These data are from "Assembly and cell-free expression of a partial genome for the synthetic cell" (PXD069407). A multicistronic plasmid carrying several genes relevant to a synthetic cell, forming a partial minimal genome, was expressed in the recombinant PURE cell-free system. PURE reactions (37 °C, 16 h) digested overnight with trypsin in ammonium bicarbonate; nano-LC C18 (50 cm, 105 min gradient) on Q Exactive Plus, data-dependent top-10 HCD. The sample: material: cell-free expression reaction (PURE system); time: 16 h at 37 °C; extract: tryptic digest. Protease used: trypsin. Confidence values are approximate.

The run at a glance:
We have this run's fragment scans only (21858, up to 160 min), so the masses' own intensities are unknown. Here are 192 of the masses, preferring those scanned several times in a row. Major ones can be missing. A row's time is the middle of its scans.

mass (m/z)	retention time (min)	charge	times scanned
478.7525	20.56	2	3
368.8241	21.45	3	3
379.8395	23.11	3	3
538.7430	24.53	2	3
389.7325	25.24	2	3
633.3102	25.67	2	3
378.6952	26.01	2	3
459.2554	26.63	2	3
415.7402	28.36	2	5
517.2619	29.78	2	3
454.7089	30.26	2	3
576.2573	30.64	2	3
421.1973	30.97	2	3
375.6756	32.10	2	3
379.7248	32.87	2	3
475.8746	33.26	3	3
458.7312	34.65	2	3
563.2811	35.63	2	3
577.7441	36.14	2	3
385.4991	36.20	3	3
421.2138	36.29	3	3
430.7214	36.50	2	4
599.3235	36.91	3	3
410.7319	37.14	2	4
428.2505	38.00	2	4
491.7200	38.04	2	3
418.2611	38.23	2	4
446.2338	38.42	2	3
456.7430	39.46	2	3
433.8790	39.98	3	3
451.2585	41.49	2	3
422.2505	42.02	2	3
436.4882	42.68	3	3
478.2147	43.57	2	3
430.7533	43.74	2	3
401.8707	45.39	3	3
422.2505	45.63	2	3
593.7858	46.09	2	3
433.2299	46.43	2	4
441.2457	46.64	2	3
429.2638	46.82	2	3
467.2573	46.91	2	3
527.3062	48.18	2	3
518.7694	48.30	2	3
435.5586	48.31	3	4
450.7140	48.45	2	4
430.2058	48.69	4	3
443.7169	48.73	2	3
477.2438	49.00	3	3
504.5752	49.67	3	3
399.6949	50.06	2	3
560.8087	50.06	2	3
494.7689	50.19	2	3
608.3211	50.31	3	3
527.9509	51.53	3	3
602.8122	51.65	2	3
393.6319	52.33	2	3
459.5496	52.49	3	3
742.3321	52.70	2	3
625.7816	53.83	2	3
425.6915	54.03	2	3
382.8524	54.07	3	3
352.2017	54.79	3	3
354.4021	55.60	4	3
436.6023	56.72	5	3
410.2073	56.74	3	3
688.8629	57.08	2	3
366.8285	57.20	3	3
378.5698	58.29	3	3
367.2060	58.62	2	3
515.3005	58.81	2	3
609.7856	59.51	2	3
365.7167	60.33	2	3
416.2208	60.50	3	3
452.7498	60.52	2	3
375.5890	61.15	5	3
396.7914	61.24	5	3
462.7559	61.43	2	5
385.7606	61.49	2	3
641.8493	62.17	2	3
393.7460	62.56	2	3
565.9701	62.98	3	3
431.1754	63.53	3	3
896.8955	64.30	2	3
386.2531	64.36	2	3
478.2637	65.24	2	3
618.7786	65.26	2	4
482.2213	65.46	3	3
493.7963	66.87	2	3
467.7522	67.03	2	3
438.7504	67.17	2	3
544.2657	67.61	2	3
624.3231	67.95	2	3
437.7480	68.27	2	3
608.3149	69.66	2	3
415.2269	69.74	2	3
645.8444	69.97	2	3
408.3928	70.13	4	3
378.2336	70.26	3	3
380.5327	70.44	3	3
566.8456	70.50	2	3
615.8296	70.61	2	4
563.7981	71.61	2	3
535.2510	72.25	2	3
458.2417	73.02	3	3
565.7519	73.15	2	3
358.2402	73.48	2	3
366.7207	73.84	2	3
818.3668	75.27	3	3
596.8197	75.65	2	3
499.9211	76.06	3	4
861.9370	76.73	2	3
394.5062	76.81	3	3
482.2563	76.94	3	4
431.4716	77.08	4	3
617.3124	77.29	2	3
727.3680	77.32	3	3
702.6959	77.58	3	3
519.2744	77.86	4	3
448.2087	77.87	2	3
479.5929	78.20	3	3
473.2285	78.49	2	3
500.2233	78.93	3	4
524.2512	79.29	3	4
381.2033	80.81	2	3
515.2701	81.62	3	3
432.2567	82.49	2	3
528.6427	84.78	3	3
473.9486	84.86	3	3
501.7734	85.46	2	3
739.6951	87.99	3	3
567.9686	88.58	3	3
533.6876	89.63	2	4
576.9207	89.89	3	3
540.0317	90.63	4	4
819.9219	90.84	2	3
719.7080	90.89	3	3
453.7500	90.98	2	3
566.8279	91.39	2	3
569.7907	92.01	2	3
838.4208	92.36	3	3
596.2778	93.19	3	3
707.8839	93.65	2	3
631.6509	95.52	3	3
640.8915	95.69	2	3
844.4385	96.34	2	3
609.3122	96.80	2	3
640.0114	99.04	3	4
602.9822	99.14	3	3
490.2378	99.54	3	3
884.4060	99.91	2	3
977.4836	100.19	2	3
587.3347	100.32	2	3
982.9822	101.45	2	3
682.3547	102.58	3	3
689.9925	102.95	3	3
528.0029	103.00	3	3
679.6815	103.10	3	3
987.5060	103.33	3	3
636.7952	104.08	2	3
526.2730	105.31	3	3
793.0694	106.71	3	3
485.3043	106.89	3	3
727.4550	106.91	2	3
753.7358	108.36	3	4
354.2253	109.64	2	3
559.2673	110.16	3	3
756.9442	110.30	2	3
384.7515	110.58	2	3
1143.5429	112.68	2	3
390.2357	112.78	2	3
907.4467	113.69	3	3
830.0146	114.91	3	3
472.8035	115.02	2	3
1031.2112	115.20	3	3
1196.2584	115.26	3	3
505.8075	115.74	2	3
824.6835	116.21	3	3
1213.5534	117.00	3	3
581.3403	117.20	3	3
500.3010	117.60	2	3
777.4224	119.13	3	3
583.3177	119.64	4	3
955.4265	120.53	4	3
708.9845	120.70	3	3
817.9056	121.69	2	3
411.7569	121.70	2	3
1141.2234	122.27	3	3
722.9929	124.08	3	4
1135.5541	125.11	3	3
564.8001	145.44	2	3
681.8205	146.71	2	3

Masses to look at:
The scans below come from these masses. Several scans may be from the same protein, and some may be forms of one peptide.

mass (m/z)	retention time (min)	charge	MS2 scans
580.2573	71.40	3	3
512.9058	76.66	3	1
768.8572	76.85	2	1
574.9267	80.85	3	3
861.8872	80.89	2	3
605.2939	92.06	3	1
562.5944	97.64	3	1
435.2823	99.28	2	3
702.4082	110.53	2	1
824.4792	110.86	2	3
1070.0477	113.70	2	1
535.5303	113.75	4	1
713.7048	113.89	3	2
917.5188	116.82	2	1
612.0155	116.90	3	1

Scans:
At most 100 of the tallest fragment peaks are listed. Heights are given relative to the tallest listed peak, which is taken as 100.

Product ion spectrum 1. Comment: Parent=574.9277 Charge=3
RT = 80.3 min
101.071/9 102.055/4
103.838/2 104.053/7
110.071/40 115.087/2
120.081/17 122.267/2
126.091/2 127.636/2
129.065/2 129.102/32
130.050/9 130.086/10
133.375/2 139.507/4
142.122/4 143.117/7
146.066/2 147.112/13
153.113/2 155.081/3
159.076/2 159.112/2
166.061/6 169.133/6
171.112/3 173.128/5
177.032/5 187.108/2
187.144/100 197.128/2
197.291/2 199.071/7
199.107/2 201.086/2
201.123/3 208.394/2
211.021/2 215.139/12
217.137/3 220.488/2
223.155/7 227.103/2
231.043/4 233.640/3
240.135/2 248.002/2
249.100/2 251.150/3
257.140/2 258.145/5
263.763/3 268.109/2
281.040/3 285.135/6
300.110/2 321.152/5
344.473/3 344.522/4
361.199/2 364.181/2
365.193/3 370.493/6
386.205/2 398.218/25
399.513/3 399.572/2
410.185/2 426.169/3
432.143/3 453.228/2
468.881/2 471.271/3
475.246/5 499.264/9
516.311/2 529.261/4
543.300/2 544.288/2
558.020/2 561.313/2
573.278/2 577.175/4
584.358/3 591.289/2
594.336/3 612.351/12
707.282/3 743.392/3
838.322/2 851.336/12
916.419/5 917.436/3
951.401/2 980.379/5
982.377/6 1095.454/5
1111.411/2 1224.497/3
Peak identities: 101.071 = imm(Q) | 102.055 = imm(E) | 104.053 = imm(M) | 110.071 = imm(H) | 120.081 = imm(F) | 129.102 = y(1)-H2O | 130.086 = y(1)-NH3 | 147.112 = y(1) | 187.144 = a(2) | 197.128 = b(2)-H2O | 201.086 = internal AE | 215.139 = b(2) | 223.155 = internal HL-CO | 251.150 = internal HL | 257.140 = internal FH-CO | 258.145 = y(2)-NH3 | 285.135 = internal FH | 386.205 = y(3)-H2O | 398.218 = internal IFH | 471.271 = a(4) | 475.246 = y(4) | 499.264 = b(4) | 577.175 = internal PC(gsh)A | 594.336 = b(5)-H2O | 612.351 = b(5) | 743.392 = b(6) | 980.379 = y(6) | 1111.411 = y(7) | 1224.497 = y(8)
ID: TIFHLMPC(gsh)AEQK, probable, 85%; or another sequence or form, unlikely, 15%

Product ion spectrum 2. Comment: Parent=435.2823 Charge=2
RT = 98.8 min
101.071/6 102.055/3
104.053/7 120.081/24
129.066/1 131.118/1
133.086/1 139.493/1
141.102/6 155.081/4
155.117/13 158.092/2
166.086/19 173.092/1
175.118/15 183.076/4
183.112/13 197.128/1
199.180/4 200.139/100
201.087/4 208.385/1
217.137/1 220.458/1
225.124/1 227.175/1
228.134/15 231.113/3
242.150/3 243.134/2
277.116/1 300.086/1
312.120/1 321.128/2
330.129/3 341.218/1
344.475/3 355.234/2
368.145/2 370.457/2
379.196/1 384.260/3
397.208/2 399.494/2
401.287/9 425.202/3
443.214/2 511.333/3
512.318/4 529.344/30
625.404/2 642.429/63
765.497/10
Peak identities: 101.071 = imm(Q) | 158.092 = y(1)-NH3 | 175.118 = y(1) | 199.180 = internal II-CO | 200.139 = a(2) | 227.175 = internal II | 228.134 = b(2) | 242.150 = internal IQ | 341.218 = b(3) | 355.234 = internal IIQ | 384.260 = y(3)-NH3 | 401.287 = y(3) | 511.333 = y(4)-H2O | 512.318 = y(4)-NH3 | 529.344 = y(4) | 625.404 = y(5)-NH3 | 642.429 = y(5)
ID: NIIQLLR, confident, 98%

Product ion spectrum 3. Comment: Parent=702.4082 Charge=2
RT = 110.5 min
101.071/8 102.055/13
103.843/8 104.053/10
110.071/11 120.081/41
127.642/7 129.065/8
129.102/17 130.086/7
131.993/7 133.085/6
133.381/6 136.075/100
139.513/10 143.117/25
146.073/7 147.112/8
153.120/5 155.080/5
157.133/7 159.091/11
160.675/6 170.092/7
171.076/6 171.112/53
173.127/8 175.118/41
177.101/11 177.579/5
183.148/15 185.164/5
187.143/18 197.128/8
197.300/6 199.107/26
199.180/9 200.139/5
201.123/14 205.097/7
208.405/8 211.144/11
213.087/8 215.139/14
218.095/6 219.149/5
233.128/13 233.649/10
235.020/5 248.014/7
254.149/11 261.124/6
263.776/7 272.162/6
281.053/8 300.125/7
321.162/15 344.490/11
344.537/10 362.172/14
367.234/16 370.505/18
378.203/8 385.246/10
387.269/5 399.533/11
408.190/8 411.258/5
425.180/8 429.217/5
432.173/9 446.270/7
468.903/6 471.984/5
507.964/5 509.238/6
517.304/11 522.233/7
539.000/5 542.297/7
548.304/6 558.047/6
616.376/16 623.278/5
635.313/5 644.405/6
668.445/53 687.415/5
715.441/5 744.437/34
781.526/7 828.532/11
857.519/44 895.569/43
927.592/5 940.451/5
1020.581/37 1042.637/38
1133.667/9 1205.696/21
Peak identities: 120.081 = imm(F) | 136.075 = imm(Y) | 171.112 = a(2) | 175.118 = y(1) | 199.107 = b(2) | 362.172 = b(3) | 387.269 = y(3) | 408.190 = internal PYF | 425.180 = internal YFN | 509.238 = b(4) | 522.233 = internal PYFN | 623.278 = b(5) | 635.313 = internal PYFNL | 668.445 = y(6) | 781.526 = y(7) | 895.569 = y(8) | 1042.637 = y(9) | 1205.696 = y(10)
ID: TPYFNLPAILVR, confident, 99%

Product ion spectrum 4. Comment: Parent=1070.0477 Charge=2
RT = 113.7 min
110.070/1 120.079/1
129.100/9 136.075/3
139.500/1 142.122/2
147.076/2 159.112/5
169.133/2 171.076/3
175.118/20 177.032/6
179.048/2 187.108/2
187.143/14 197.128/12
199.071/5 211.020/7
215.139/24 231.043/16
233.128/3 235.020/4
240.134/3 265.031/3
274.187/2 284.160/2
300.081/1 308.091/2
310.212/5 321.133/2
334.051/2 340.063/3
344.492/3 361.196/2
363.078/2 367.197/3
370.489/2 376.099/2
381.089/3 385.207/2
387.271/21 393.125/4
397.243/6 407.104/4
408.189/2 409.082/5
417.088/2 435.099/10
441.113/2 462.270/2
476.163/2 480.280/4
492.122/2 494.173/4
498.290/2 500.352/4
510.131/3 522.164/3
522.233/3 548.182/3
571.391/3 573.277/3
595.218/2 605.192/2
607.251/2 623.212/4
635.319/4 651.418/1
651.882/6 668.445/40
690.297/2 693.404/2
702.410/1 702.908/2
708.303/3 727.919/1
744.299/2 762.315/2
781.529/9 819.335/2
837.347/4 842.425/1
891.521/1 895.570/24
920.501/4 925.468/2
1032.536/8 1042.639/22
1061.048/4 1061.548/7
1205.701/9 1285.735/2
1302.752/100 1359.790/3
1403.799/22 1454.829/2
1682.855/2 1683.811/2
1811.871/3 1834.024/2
Relative to scan 3, the neutral mass is about 735.28 Da heavier. Shared peaks include scan 3's y(1), y(3), y(6), y(7), y(8), y(9) and y(10).
Peak identities: 120.079 = imm(F) | 136.075 = imm(Y) | 175.118 = y(1) | 187.143 = a(2) | 197.128 = b(2)-H2O | 215.139 = b(2) | 274.187 = y(2) | 310.212 = b(3)-H2O | 387.271 = y(3) | 408.189 = internal PYF | 492.122 = internal C(gsh)T-H2O | 494.173 = internal IC(gsh)-CO | 500.352 = y(4) | 510.131 = internal C(gsh)T | 522.164 = internal IC(gsh) | 522.233 = internal PYFN | 571.391 = y(5) | 623.212 = internal TIC(gsh) | 635.319 = internal PYFNL | 651.418 = y(6)-NH3 | 651.882 = y(11)(2+) | 668.445 = y(6) | 693.404 = y(12)-H2O(2+) | 702.410 = y(12)(2+) | 702.908 = y(12)(2+) iso1 | 781.529 = y(7) | 819.335 = b(5)-H2O | 837.347 = b(5) | 895.570 = y(8) | 1042.639 = y(9) | 1061.048 = precursor-H2O(2+) | 1061.548 = precursor-H2O(2+) iso1 | 1205.701 = y(10) | 1285.735 = y(11)-NH3 | 1302.752 = y(11) | 1403.799 = y(12) | 1811.871 = y(13)
ID: LTIC(gsh)TPYFNLPAILVR, probable, 90%

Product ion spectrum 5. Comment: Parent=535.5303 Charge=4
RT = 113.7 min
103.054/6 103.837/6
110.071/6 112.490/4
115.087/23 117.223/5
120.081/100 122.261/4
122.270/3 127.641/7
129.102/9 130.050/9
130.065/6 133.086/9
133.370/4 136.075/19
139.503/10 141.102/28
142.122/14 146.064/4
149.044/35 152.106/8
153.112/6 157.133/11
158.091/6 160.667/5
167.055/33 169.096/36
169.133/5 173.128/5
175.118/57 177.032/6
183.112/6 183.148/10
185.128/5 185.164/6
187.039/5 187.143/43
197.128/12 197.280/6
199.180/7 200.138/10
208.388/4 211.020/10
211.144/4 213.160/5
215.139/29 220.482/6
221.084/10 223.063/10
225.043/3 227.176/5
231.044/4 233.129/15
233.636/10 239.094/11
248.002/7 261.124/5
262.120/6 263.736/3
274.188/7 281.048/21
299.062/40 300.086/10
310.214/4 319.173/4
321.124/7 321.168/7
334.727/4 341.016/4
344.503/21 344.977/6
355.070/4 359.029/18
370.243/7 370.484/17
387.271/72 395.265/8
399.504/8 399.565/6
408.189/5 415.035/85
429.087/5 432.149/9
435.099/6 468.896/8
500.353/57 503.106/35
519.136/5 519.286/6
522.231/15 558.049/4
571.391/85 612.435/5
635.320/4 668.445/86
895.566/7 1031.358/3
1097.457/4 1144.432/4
The same neutral mass as scan 4, in a different charge state and at about the same time. Recurring here: scan 4's b(2), y(1), y(2), y(3), y(4), y(5), y(6) and y(8).
Peak identities: 120.081 = imm(F) | 136.075 = imm(Y) | 141.102 = internal PA-CO | 157.133 = internal AI-CO | 158.091 = y(1)-NH3 | 169.096 = internal PA | 175.118 = y(1) | 183.148 = internal LP-CO | 185.128 = internal AI | 185.164 = internal LV-CO | 187.143 = a(2) | 197.128 = b(2)-H2O | 199.180 = internal IL-CO | 211.144 = internal LP | 213.160 = internal LV | 215.139 = b(2) | 227.176 = internal IL | 233.129 = internal PY-CO | 261.124 = internal PY | 262.120 = internal FN | 274.188 = y(2) | 310.214 = b(3)-H2O | 334.727 = y(6)(2+) | 370.243 = y(3)-NH3 | 387.271 = y(3) | 395.265 = internal LPAI | 408.189 = internal PYF | 500.353 = y(4) | 522.231 = internal PYFN | 571.391 = y(5) | 635.320 = internal PYFNL | 668.445 = y(6) | 895.566 = y(8) | 1097.457 = b(7)
ID: LTIC(gsh)TPYFNLPAILVR, likely, 80%; or another sequence or form, unlikely, 20%

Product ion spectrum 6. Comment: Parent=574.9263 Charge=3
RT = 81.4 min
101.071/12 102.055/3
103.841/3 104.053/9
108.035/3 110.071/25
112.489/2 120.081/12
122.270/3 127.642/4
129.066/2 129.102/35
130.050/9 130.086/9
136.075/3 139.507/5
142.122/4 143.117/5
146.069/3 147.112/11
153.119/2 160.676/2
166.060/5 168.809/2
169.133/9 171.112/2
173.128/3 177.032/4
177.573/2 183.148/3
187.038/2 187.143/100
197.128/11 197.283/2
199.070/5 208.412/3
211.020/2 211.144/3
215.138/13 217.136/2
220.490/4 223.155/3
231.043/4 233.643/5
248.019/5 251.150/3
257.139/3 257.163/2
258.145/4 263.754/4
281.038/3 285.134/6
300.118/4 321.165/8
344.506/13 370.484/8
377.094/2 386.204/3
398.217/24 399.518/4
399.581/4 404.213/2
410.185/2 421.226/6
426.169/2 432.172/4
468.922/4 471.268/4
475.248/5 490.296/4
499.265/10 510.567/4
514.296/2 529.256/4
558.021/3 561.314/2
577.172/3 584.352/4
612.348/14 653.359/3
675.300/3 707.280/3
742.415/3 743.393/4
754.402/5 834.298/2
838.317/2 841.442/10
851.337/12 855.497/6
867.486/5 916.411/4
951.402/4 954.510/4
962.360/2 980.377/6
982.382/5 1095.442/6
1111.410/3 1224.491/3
Same precursor as scan 1. The peaks in common include scan 1's b(4), b(5), b(6), y(1), y(4), y(6), y(7) and y(8).
Peak identities: 101.071 = imm(Q) | 102.055 = imm(E) | 104.053 = imm(M) | 110.071 = imm(H) | 120.081 = imm(F) | 129.102 = y(1)-H2O | 130.086 = y(1)-NH3 | 147.112 = y(1) | 187.143 = a(2) | 197.128 = b(2)-H2O | 215.138 = b(2) | 258.145 = y(2)-NH3 | 386.204 = y(3)-H2O | 398.217 = internal IFH | 404.213 = y(3) | 471.268 = a(4) | 475.248 = y(4) | 499.265 = b(4) | 529.256 = internal FHLM | 577.172 = internal PC(gsh)A | 584.352 = a(5) | 612.348 = b(5) | 743.393 = b(6) | 962.360 = y(6)-H2O | 980.377 = y(6) | 1111.410 = y(7) | 1224.491 = y(8)
ID: TIFHLMPC(gsh)AEQK, probable, 85%; or another sequence or form, unlikely, 15%

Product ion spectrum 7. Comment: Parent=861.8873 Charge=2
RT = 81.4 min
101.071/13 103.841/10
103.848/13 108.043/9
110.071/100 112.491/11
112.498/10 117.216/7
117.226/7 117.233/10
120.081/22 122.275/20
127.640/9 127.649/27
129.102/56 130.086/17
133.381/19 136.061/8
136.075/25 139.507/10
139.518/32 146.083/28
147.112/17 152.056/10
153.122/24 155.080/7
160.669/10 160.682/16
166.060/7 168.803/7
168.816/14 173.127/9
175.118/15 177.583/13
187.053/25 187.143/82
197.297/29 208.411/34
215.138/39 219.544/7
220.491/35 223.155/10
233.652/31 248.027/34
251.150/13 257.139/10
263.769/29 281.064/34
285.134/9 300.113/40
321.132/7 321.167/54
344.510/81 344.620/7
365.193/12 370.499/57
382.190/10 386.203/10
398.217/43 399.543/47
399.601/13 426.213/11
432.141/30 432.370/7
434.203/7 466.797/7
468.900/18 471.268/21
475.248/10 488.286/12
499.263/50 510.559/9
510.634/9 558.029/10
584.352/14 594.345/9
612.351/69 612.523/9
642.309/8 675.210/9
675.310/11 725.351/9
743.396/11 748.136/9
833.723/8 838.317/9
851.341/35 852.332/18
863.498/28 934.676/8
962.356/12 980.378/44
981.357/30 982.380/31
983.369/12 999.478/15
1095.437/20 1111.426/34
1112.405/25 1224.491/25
The same neutral mass as scan 1, at another charge. Shared peaks include scan 1's b(4), b(5), b(6), y(1), y(4), y(6), y(7) and y(8).
Peak identities: 101.071 = imm(Q) | 110.071 = imm(H) | 120.081 = imm(F) | 129.102 = y(1)-H2O | 130.086 = y(1)-NH3 | 147.112 = y(1) | 187.143 = a(2) | 215.138 = b(2) | 382.190 = internal HLM | 386.203 = y(3)-H2O | 398.217 = internal IFH | 471.268 = a(4) | 475.248 = y(4) | 499.263 = b(4) | 584.352 = a(5) | 594.345 = b(5)-H2O | 612.351 = b(5) | 743.396 = b(6) | 962.356 = y(6)-H2O | 980.378 = y(6) | 1111.426 = y(7) | 1224.491 = y(8)
ID: TIFHLMPC(gsh)AEQK, probable, 90%

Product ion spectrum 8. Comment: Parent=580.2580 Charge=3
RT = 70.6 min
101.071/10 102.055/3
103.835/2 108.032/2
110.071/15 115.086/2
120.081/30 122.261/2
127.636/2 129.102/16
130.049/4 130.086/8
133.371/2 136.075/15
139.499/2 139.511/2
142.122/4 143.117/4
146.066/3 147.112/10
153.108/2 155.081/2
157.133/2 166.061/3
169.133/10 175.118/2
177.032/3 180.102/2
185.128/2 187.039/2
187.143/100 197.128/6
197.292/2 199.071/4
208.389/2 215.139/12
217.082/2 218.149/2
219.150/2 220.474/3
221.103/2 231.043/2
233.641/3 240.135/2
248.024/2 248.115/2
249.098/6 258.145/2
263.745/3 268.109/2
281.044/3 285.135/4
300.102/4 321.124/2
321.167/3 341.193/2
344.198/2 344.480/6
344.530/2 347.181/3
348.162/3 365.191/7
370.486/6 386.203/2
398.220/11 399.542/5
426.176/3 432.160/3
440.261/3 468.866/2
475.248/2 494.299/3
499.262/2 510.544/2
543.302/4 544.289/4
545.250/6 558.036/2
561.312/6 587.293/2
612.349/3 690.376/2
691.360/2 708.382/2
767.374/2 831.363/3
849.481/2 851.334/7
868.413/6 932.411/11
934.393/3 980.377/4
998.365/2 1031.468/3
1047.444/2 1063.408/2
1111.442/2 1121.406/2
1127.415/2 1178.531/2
Relative to scan 1, the neutral mass is about 15.99 Da heavier. Shared peaks include scan 1's b(2), b(4), b(5), y(1), y(4) and y(6). Shifted by that mass: scan 1's y(7) to 1127.415.
Peak identities: 101.071 = imm(Q) | 102.055 = imm(E) | 110.071 = imm(H) | 120.081 = imm(F) | 129.102 = y(1)-H2O | 130.086 = y(1)-NH3 | 147.112 = y(1) | 187.143 = a(2) | 197.128 = b(2)-H2O | 215.139 = b(2) | 258.145 = y(2)-NH3 | 285.135 = internal FH | 344.198 = b(3)-H2O | 386.203 = y(3)-H2O | 398.220 = internal IFH | 475.248 = y(4) | 499.262 = b(4) | 545.250 = internal FHLM(ox) | 612.349 = b(5) | 980.377 = y(6) | 1063.408 = y(7)-CH4SO | 1127.415 = y(7)
ID: TIFHLM(ox)PC(gsh)AEQK, likely, 65%; or another sequence or form, unlikely, 35%

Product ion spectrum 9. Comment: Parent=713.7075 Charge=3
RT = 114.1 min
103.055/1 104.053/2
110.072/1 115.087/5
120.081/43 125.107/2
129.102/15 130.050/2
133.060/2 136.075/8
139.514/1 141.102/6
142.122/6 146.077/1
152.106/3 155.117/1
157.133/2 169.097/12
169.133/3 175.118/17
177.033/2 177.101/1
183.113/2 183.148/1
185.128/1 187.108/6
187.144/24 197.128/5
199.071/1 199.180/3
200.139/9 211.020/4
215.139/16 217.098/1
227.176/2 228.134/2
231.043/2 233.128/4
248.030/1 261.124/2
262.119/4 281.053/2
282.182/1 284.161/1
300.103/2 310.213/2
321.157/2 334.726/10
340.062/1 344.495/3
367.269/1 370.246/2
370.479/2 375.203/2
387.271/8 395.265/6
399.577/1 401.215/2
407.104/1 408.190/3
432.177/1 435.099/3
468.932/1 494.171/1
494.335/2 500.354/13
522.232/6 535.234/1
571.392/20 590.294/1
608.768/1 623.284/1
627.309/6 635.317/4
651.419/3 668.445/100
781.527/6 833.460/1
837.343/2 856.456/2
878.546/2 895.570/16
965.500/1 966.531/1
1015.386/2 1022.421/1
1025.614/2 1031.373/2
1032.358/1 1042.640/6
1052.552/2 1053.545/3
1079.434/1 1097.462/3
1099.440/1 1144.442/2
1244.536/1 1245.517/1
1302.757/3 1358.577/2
Same neutral mass as scan 4, in a different charge state and at about the same time. The peaks in common include scan 4's y(3), y(4), y(5), y(6), y(7), y(8), y(9) and y(11).
Peak identities: 120.081 = imm(F) | 136.075 = imm(Y) | 141.102 = internal PA-CO | 157.133 = internal AI-CO | 169.097 = internal PA | 175.118 = y(1) | 185.128 = internal AI | 187.144 = a(2) | 197.128 = b(2)-H2O | 199.180 = internal IL-CO | 200.139 = internal NL-CO | 215.139 = b(2) | 227.176 = internal IL | 228.134 = internal NL | 233.128 = internal PY-CO | 261.124 = internal PY | 262.119 = internal FN | 282.182 = internal LPA | 310.213 = b(3)-H2O | 334.726 = y(6)(2+) | 370.246 = y(3)-NH3 | 375.203 = internal FNL | 387.271 = y(3) | 395.265 = internal LPAI | 408.190 = internal PYF | 494.335 = internal PAILV | 500.354 = y(4) | 522.232 = internal PYFN | 571.392 = y(5) | 635.317 = internal PYFNL | 651.419 = y(6)-NH3 | 668.445 = y(6) | 781.527 = y(7) | 837.343 = b(5) | 878.546 = y(8)-NH3 | 895.570 = y(8) | 1025.614 = y(9)-NH3 | 1042.640 = y(9) | 1097.462 = b(7) | 1244.536 = b(8) | 1302.757 = y(11) | 1358.577 = b(9)
ID: LTIC(gsh)TPYFNLPAILVR, probable, 85%; or another sequence or form, unlikely, 15%

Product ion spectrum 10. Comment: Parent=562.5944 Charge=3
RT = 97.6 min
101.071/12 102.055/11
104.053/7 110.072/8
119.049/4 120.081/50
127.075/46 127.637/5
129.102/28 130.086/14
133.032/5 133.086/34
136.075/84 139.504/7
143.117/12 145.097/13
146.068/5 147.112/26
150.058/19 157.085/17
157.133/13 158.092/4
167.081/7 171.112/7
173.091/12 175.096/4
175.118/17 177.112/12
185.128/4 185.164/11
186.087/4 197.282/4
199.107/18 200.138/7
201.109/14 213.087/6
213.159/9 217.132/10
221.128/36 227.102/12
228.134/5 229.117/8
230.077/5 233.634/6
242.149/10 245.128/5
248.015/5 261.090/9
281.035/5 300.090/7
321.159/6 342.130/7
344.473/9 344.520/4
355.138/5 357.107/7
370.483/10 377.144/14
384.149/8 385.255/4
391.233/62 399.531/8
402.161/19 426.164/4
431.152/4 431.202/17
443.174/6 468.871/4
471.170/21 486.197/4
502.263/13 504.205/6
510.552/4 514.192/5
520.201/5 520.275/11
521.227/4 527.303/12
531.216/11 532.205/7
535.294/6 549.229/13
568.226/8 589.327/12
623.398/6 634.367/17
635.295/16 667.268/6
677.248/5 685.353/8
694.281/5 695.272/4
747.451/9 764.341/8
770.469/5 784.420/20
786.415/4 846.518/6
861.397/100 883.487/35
Peak identities: 102.055 = imm(E) | 120.081 = imm(F) | 129.102 = y(1)-H2O | 130.086 = y(1)-NH3 | 136.075 = imm(Y) | 145.097 = a(2) | 147.112 = y(1) | 173.091 = b(2) | 342.130 = internal PED | 377.144 = internal NDF | 384.149 = b(4)-H2O | 391.233 = y(3) | 402.161 = b(4) | 426.164 = internal DFY | 431.202 = y(7)(2+) | 471.170 = internal PEDE | 502.263 = y(4)-H2O | 520.275 = y(4) | 531.216 = b(5)-H2O | 532.205 = b(5)-NH3 | 549.229 = b(5) | 568.226 = internal PEDEP | 694.281 = b(6)-H2O | 695.272 = b(6)-NH3 | 764.341 = y(6) | 861.397 = y(7)
ID: TANDFYIPEDEPFK, confident, 99%

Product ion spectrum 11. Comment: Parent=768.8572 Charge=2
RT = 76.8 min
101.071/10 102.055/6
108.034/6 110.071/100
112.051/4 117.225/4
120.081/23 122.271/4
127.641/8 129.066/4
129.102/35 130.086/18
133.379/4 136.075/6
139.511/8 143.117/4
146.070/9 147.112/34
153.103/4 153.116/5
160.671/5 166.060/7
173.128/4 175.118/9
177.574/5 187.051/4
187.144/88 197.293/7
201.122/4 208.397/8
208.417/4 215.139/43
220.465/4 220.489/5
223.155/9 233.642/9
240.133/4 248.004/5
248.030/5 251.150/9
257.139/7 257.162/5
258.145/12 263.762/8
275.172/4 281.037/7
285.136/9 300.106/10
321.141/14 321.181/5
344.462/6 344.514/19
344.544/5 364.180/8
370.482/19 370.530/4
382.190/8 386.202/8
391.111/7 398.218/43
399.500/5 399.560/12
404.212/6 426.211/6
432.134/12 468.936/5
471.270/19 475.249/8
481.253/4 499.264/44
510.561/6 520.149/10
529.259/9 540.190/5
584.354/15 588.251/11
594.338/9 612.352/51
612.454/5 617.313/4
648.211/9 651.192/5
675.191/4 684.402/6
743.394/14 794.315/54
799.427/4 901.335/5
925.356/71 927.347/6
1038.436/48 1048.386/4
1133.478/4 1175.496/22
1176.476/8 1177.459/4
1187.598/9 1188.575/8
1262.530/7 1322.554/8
Relative to scan 6, this peptide measures about 186.06 Da lighter. Shared peaks include that scan's b(2), b(4), b(5), b(6), y(1), y(3) and y(4). Shifted by that mass: that scan's y(6) to 794.315, y(7) to 925.356, y(8) to 1038.436.
Peak identities: 101.071 = imm(Q) | 102.055 = imm(E) | 110.071 = imm(H) | 120.081 = imm(F) | 129.102 = y(1)-H2O | 130.086 = y(1)-NH3 | 147.112 = y(1) | 187.144 = a(2) | 215.139 = b(2) | 223.155 = internal HL-CO | 251.150 = internal HL | 257.139 = internal FH-CO | 257.162 = y(2)-H2O | 258.145 = y(2)-NH3 | 275.172 = y(2) | 285.136 = internal FH | 382.190 = internal HLM | 386.202 = y(3)-H2O | 391.111 = internal PC(cys)A | 398.218 = internal IFH | 404.212 = y(3) | 471.270 = a(4) | 475.249 = y(4) | 481.253 = b(4)-H2O | 499.264 = b(4) | 520.149 = internal PC(cys)AE | 529.259 = internal FHLM | 584.354 = a(5) | 588.251 = y(9)(2+) | 594.338 = b(5)-H2O | 612.352 = b(5) | 648.211 = internal PC(cys)AEQ | 743.394 = b(6) | 794.315 = y(6) | 925.356 = y(7) | 1038.436 = y(8) | 1133.478 = b(9) | 1175.496 = y(9) | 1262.530 = b(10) | 1322.554 = y(10)
ID: TIFHLMPC(cys)AEQK, probable, 90%

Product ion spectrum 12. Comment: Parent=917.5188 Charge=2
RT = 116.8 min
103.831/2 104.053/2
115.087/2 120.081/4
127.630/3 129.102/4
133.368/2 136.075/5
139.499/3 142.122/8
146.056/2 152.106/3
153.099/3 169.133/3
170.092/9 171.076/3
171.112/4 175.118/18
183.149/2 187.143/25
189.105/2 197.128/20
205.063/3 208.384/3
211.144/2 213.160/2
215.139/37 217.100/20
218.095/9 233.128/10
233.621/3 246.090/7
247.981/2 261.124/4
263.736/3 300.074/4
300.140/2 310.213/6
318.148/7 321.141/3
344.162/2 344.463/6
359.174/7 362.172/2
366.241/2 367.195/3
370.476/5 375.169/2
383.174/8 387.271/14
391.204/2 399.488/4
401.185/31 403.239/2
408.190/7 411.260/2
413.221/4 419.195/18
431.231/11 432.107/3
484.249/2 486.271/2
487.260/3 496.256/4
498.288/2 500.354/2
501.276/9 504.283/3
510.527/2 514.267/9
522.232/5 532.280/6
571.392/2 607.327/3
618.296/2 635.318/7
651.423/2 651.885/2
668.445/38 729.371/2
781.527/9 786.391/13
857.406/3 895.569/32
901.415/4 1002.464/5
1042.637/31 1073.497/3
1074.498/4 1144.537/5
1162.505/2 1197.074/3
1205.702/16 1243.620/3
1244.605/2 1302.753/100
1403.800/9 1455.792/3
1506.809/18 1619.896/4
Relative to scan 4, the neutral mass is about 305.06 Da lighter. The peaks in common include that scan's y(6), y(7), y(8), y(9), y(10), y(11), y(11)(2+) and y(12). Shifted by that mass: that scan's b(5) to 532.280, y(13) to 1506.809.
Peak identities: 120.081 = imm(F) | 136.075 = imm(Y) | 175.118 = y(1) | 183.149 = internal LP-CO | 187.143 = a(2) | 189.105 = internal IC-CO | 197.128 = b(2)-H2O | 205.063 = internal CT | 211.144 = internal LP | 213.160 = internal LV | 215.139 = b(2) | 217.100 = internal IC | 233.128 = internal PY-CO | 261.124 = internal PY | 310.213 = b(3)-H2O | 318.148 = internal TIC | 344.162 = internal TPY-H2O | 362.172 = internal TPY | 387.271 = y(3) | 403.239 = a(4) | 408.190 = internal PYF | 413.221 = b(4)-H2O | 419.195 = internal TICT | 431.231 = b(4) | 500.354 = y(4) | 504.283 = a(5) | 514.267 = b(5)-H2O | 522.232 = internal PYFN | 532.280 = b(5) | 571.392 = y(5) | 635.318 = internal PYFNL | 651.423 = y(6)-NH3 | 651.885 = y(11)(2+) | 668.445 = y(6) | 781.527 = y(7) | 895.569 = y(8) | 1042.637 = y(9) | 1205.702 = y(10) | 1302.753 = y(11) | 1403.800 = y(12) | 1506.809 = y(13) | 1619.896 = y(14)
ID: LTICTPYFNLPAILVR, confident, 99%

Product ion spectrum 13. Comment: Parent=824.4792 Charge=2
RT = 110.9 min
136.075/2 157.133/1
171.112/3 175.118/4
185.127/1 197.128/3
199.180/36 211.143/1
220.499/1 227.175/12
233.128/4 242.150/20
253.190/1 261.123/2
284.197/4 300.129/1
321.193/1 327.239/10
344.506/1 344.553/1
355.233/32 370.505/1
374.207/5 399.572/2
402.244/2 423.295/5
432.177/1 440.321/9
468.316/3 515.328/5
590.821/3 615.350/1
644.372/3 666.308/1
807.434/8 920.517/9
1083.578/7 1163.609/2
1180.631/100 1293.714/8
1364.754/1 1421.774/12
Peak identities: 136.075 = imm(Y) | 157.133 = internal AL-CO | 171.112 = internal IG | 175.118 = y(1) | 185.127 = internal AL | 199.180 = a(2) | 211.143 = internal LP | 227.175 = b(2) | 233.128 = internal PY-CO | 242.150 = internal IGA | 261.123 = internal PY | 284.197 = b(3) | 327.239 = a(4) | 355.233 = b(4) | 374.207 = internal LPY | 402.244 = y(3) | 440.321 = a(5) | 468.316 = b(5) | 515.328 = y(4) | 590.821 = y(9)(2+) | 644.372 = y(5) | 666.308 = internal PYLYE | 807.434 = y(6) | 920.517 = y(7) | 1083.578 = y(8) | 1163.609 = y(9)-NH3 | 1180.631 = y(9) | 1293.714 = y(10) | 1364.754 = y(11) | 1421.774 = y(12)
ID: IIGALPYLYEINLR, confident, 99%

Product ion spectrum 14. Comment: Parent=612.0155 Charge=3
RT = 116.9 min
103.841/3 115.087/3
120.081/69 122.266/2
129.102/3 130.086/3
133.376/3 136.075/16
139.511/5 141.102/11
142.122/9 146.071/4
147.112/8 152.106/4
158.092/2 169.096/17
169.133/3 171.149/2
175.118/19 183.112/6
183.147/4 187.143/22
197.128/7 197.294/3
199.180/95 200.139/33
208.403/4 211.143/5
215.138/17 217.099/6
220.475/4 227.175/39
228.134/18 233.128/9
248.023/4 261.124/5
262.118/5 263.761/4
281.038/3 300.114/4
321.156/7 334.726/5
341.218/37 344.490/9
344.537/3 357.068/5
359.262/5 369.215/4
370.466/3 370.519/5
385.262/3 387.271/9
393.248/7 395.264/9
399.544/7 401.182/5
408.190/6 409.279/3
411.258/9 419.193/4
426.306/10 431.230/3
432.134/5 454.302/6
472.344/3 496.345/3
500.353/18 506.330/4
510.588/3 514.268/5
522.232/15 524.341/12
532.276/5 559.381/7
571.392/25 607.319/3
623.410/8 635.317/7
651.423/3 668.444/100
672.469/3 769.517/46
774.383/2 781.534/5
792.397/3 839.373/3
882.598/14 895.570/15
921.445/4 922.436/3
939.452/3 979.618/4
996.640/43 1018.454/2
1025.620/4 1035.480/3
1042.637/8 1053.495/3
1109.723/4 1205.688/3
The same neutral mass as scan 12, at another charge and at about the same time. Recurring here: that scan's y(3), y(4), y(5), y(6), y(7), y(8), y(9) and y(10).
Peak identities: 120.081 = imm(F) | 136.075 = imm(Y) | 158.092 = y(1)-NH3 | 175.118 = y(1) | 187.143 = a(2) | 197.128 = b(2)-H2O | 215.138 = b(2) | 334.726 = y(6)(2+) | 387.271 = y(3) | 395.264 = internal LPAI | 408.190 = internal PYF | 419.193 = internal TICT | 431.230 = b(4) | 500.353 = y(4) | 514.268 = b(5)-H2O | 522.232 = internal PYFN | 532.276 = b(5) | 571.392 = y(5) | 635.317 = internal PYFNL | 651.423 = y(6)-NH3 | 668.444 = y(6) | 774.383 = b(7)-H2O | 781.534 = y(7) | 792.397 = b(7) | 895.570 = y(8) | 921.445 = b(8)-H2O | 939.452 = b(8) | 1025.620 = y(9)-NH3 | 1035.480 = b(9)-H2O | 1042.637 = y(9) | 1053.495 = b(9) | 1205.688 = y(10)
ID: LTICTPYFNLPAILVR, confident, 99%
Apparently also in the isolation window: LLNLPLSILVK/2 at m/z 611.91, with 147.112 = y(1) | 227.175 = b(2) | 341.218 = b(3) | 359.262 = y(3) | 454.302 = b(4) | 472.344 = y(4) | 559.381 = y(5) | 769.517 = y(7) | 882.598 = y(8) | 996.640 = y(9) | 1109.723 = y(10)

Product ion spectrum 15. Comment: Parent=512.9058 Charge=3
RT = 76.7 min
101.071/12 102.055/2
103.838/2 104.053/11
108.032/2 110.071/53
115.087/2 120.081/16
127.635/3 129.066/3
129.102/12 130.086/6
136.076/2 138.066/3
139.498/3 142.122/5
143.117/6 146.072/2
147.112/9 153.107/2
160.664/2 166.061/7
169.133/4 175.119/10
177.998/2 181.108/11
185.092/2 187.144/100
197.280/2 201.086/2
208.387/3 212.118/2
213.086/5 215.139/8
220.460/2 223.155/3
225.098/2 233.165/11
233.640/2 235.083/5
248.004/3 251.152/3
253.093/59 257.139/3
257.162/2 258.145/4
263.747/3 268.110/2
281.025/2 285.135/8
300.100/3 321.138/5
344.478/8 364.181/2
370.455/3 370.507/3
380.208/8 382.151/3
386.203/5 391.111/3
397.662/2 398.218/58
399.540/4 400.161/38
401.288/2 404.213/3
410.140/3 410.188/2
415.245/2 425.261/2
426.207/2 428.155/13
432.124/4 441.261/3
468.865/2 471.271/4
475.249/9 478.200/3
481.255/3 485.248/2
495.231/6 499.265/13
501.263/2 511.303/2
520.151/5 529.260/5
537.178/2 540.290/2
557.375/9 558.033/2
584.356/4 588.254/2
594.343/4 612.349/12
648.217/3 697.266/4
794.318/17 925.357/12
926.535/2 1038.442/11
Same neutral mass as scan 11, at another charge and at about the same time. Shared peaks include that scan's b(5), y(1), y(3), y(4), y(6), y(7), y(8) and y(9)(2+).
Peak identities: 101.071 = imm(Q) | 102.055 = imm(E) | 104.053 = imm(M) | 110.071 = imm(H) | 120.081 = imm(F) | 129.102 = y(1)-H2O | 130.086 = y(1)-NH3 | 147.112 = y(1) | 187.144 = a(2) | 201.086 = internal AE | 215.139 = b(2) | 223.155 = internal HL-CO | 251.152 = internal HL | 257.139 = internal FH-CO | 257.162 = y(2)-H2O | 258.145 = y(2)-NH3 | 285.135 = internal FH | 386.203 = y(3)-H2O | 391.111 = internal PC(cys)A | 397.662 = y(6)(2+) | 398.218 = internal IFH | 404.213 = y(3) | 471.271 = a(4) | 475.249 = y(4) | 481.255 = b(4)-H2O | 499.265 = b(4) | 511.303 = internal IFHL | 520.151 = internal PC(cys)AE | 529.260 = internal FHLM | 584.356 = a(5) | 588.254 = y(9)(2+) | 594.343 = b(5)-H2O | 612.349 = b(5) | 697.266 = y(5) | 794.318 = y(6) | 925.357 = y(7) | 1038.442 = y(8)
ID: TIFHLMPC(cys)AEQK, probable, 90%

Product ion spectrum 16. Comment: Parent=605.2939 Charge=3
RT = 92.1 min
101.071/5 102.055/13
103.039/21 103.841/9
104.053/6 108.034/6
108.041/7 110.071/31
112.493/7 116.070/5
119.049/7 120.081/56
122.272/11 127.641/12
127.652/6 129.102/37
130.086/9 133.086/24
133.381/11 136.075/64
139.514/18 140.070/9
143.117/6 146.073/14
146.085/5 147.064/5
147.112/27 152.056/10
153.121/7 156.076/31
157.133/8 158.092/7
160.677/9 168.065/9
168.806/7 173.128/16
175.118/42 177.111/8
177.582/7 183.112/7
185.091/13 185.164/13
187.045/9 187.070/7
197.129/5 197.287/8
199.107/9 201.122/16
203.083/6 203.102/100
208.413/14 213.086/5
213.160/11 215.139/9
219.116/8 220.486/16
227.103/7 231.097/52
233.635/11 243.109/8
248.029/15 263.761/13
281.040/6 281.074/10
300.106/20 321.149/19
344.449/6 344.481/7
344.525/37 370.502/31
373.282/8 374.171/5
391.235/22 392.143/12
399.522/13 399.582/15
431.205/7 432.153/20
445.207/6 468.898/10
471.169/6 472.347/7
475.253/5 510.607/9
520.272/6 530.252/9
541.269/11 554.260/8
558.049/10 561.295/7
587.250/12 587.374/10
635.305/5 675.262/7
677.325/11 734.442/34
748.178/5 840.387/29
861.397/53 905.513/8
Relative to scan 10, the neutral mass is about 128.10 Da heavier. Shared peaks include that scan's y(1), y(3), y(4), y(7) and y(7)(2+). Shifted by that mass: that scan's b(4) to 530.252 (b(5) here), b(5) to 677.325 (b(6) here).
Peak identities: 102.055 = imm(E) | 120.081 = imm(F) | 129.102 = y(1)-H2O | 130.086 = y(1)-NH3 | 136.075 = imm(Y) | 147.112 = y(1) | 374.171 = internal EPF | 391.235 = y(3) | 431.205 = y(7)(2+) | 471.169 = internal PEDE | 520.272 = y(4) | 530.252 = b(5) | 635.305 = y(5) | 677.325 = b(6) | 840.387 = b(7) | 861.397 = y(7)
ID: KTANDFYIPEDEPFK, confident, 99%

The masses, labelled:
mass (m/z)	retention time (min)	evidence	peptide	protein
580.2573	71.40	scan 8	TIFHLM(ox)PC(gsh)AEQK (uncertain)	pssA, if the peptide is right
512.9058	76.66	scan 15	TIFHLMPC(cys)AEQK	pssA
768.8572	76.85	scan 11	TIFHLMPC(cys)AEQK	pssA
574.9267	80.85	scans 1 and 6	TIFHLMPC(gsh)AEQK	pssA
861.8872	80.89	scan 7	TIFHLMPC(gsh)AEQK	pssA
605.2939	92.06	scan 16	KTANDFYIPEDEPFK	pssA
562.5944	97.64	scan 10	TANDFYIPEDEPFK	pssA
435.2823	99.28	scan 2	NIIQLLR	pssA
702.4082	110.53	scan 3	TPYFNLPAILVR	pssA
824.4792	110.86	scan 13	IIGALPYLYEINLR	pssA
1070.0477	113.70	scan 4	LTIC(gsh)TPYFNLPAILVR	pssA
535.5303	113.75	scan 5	LTIC(gsh)TPYFNLPAILVR (uncertain)	pssA, if the peptide is right
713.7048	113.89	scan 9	LTIC(gsh)TPYFNLPAILVR	pssA
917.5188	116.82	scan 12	LTICTPYFNLPAILVR	pssA
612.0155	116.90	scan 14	LTICTPYFNLPAILVR	pssA

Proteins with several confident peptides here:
- Scans 1, 2, 3, 4, 6, 7, 9, 10, 11, 12, 13, 14, 15 and 16: 7 peptides of CDP-diacylglycerol--serine O-phosphatidyltransferase PssA (pssA, P23830, Escherichia coli). These scans cover residues 255-289 and 301-329 of its 451 residues. Scans 5 and 8 may belong here too.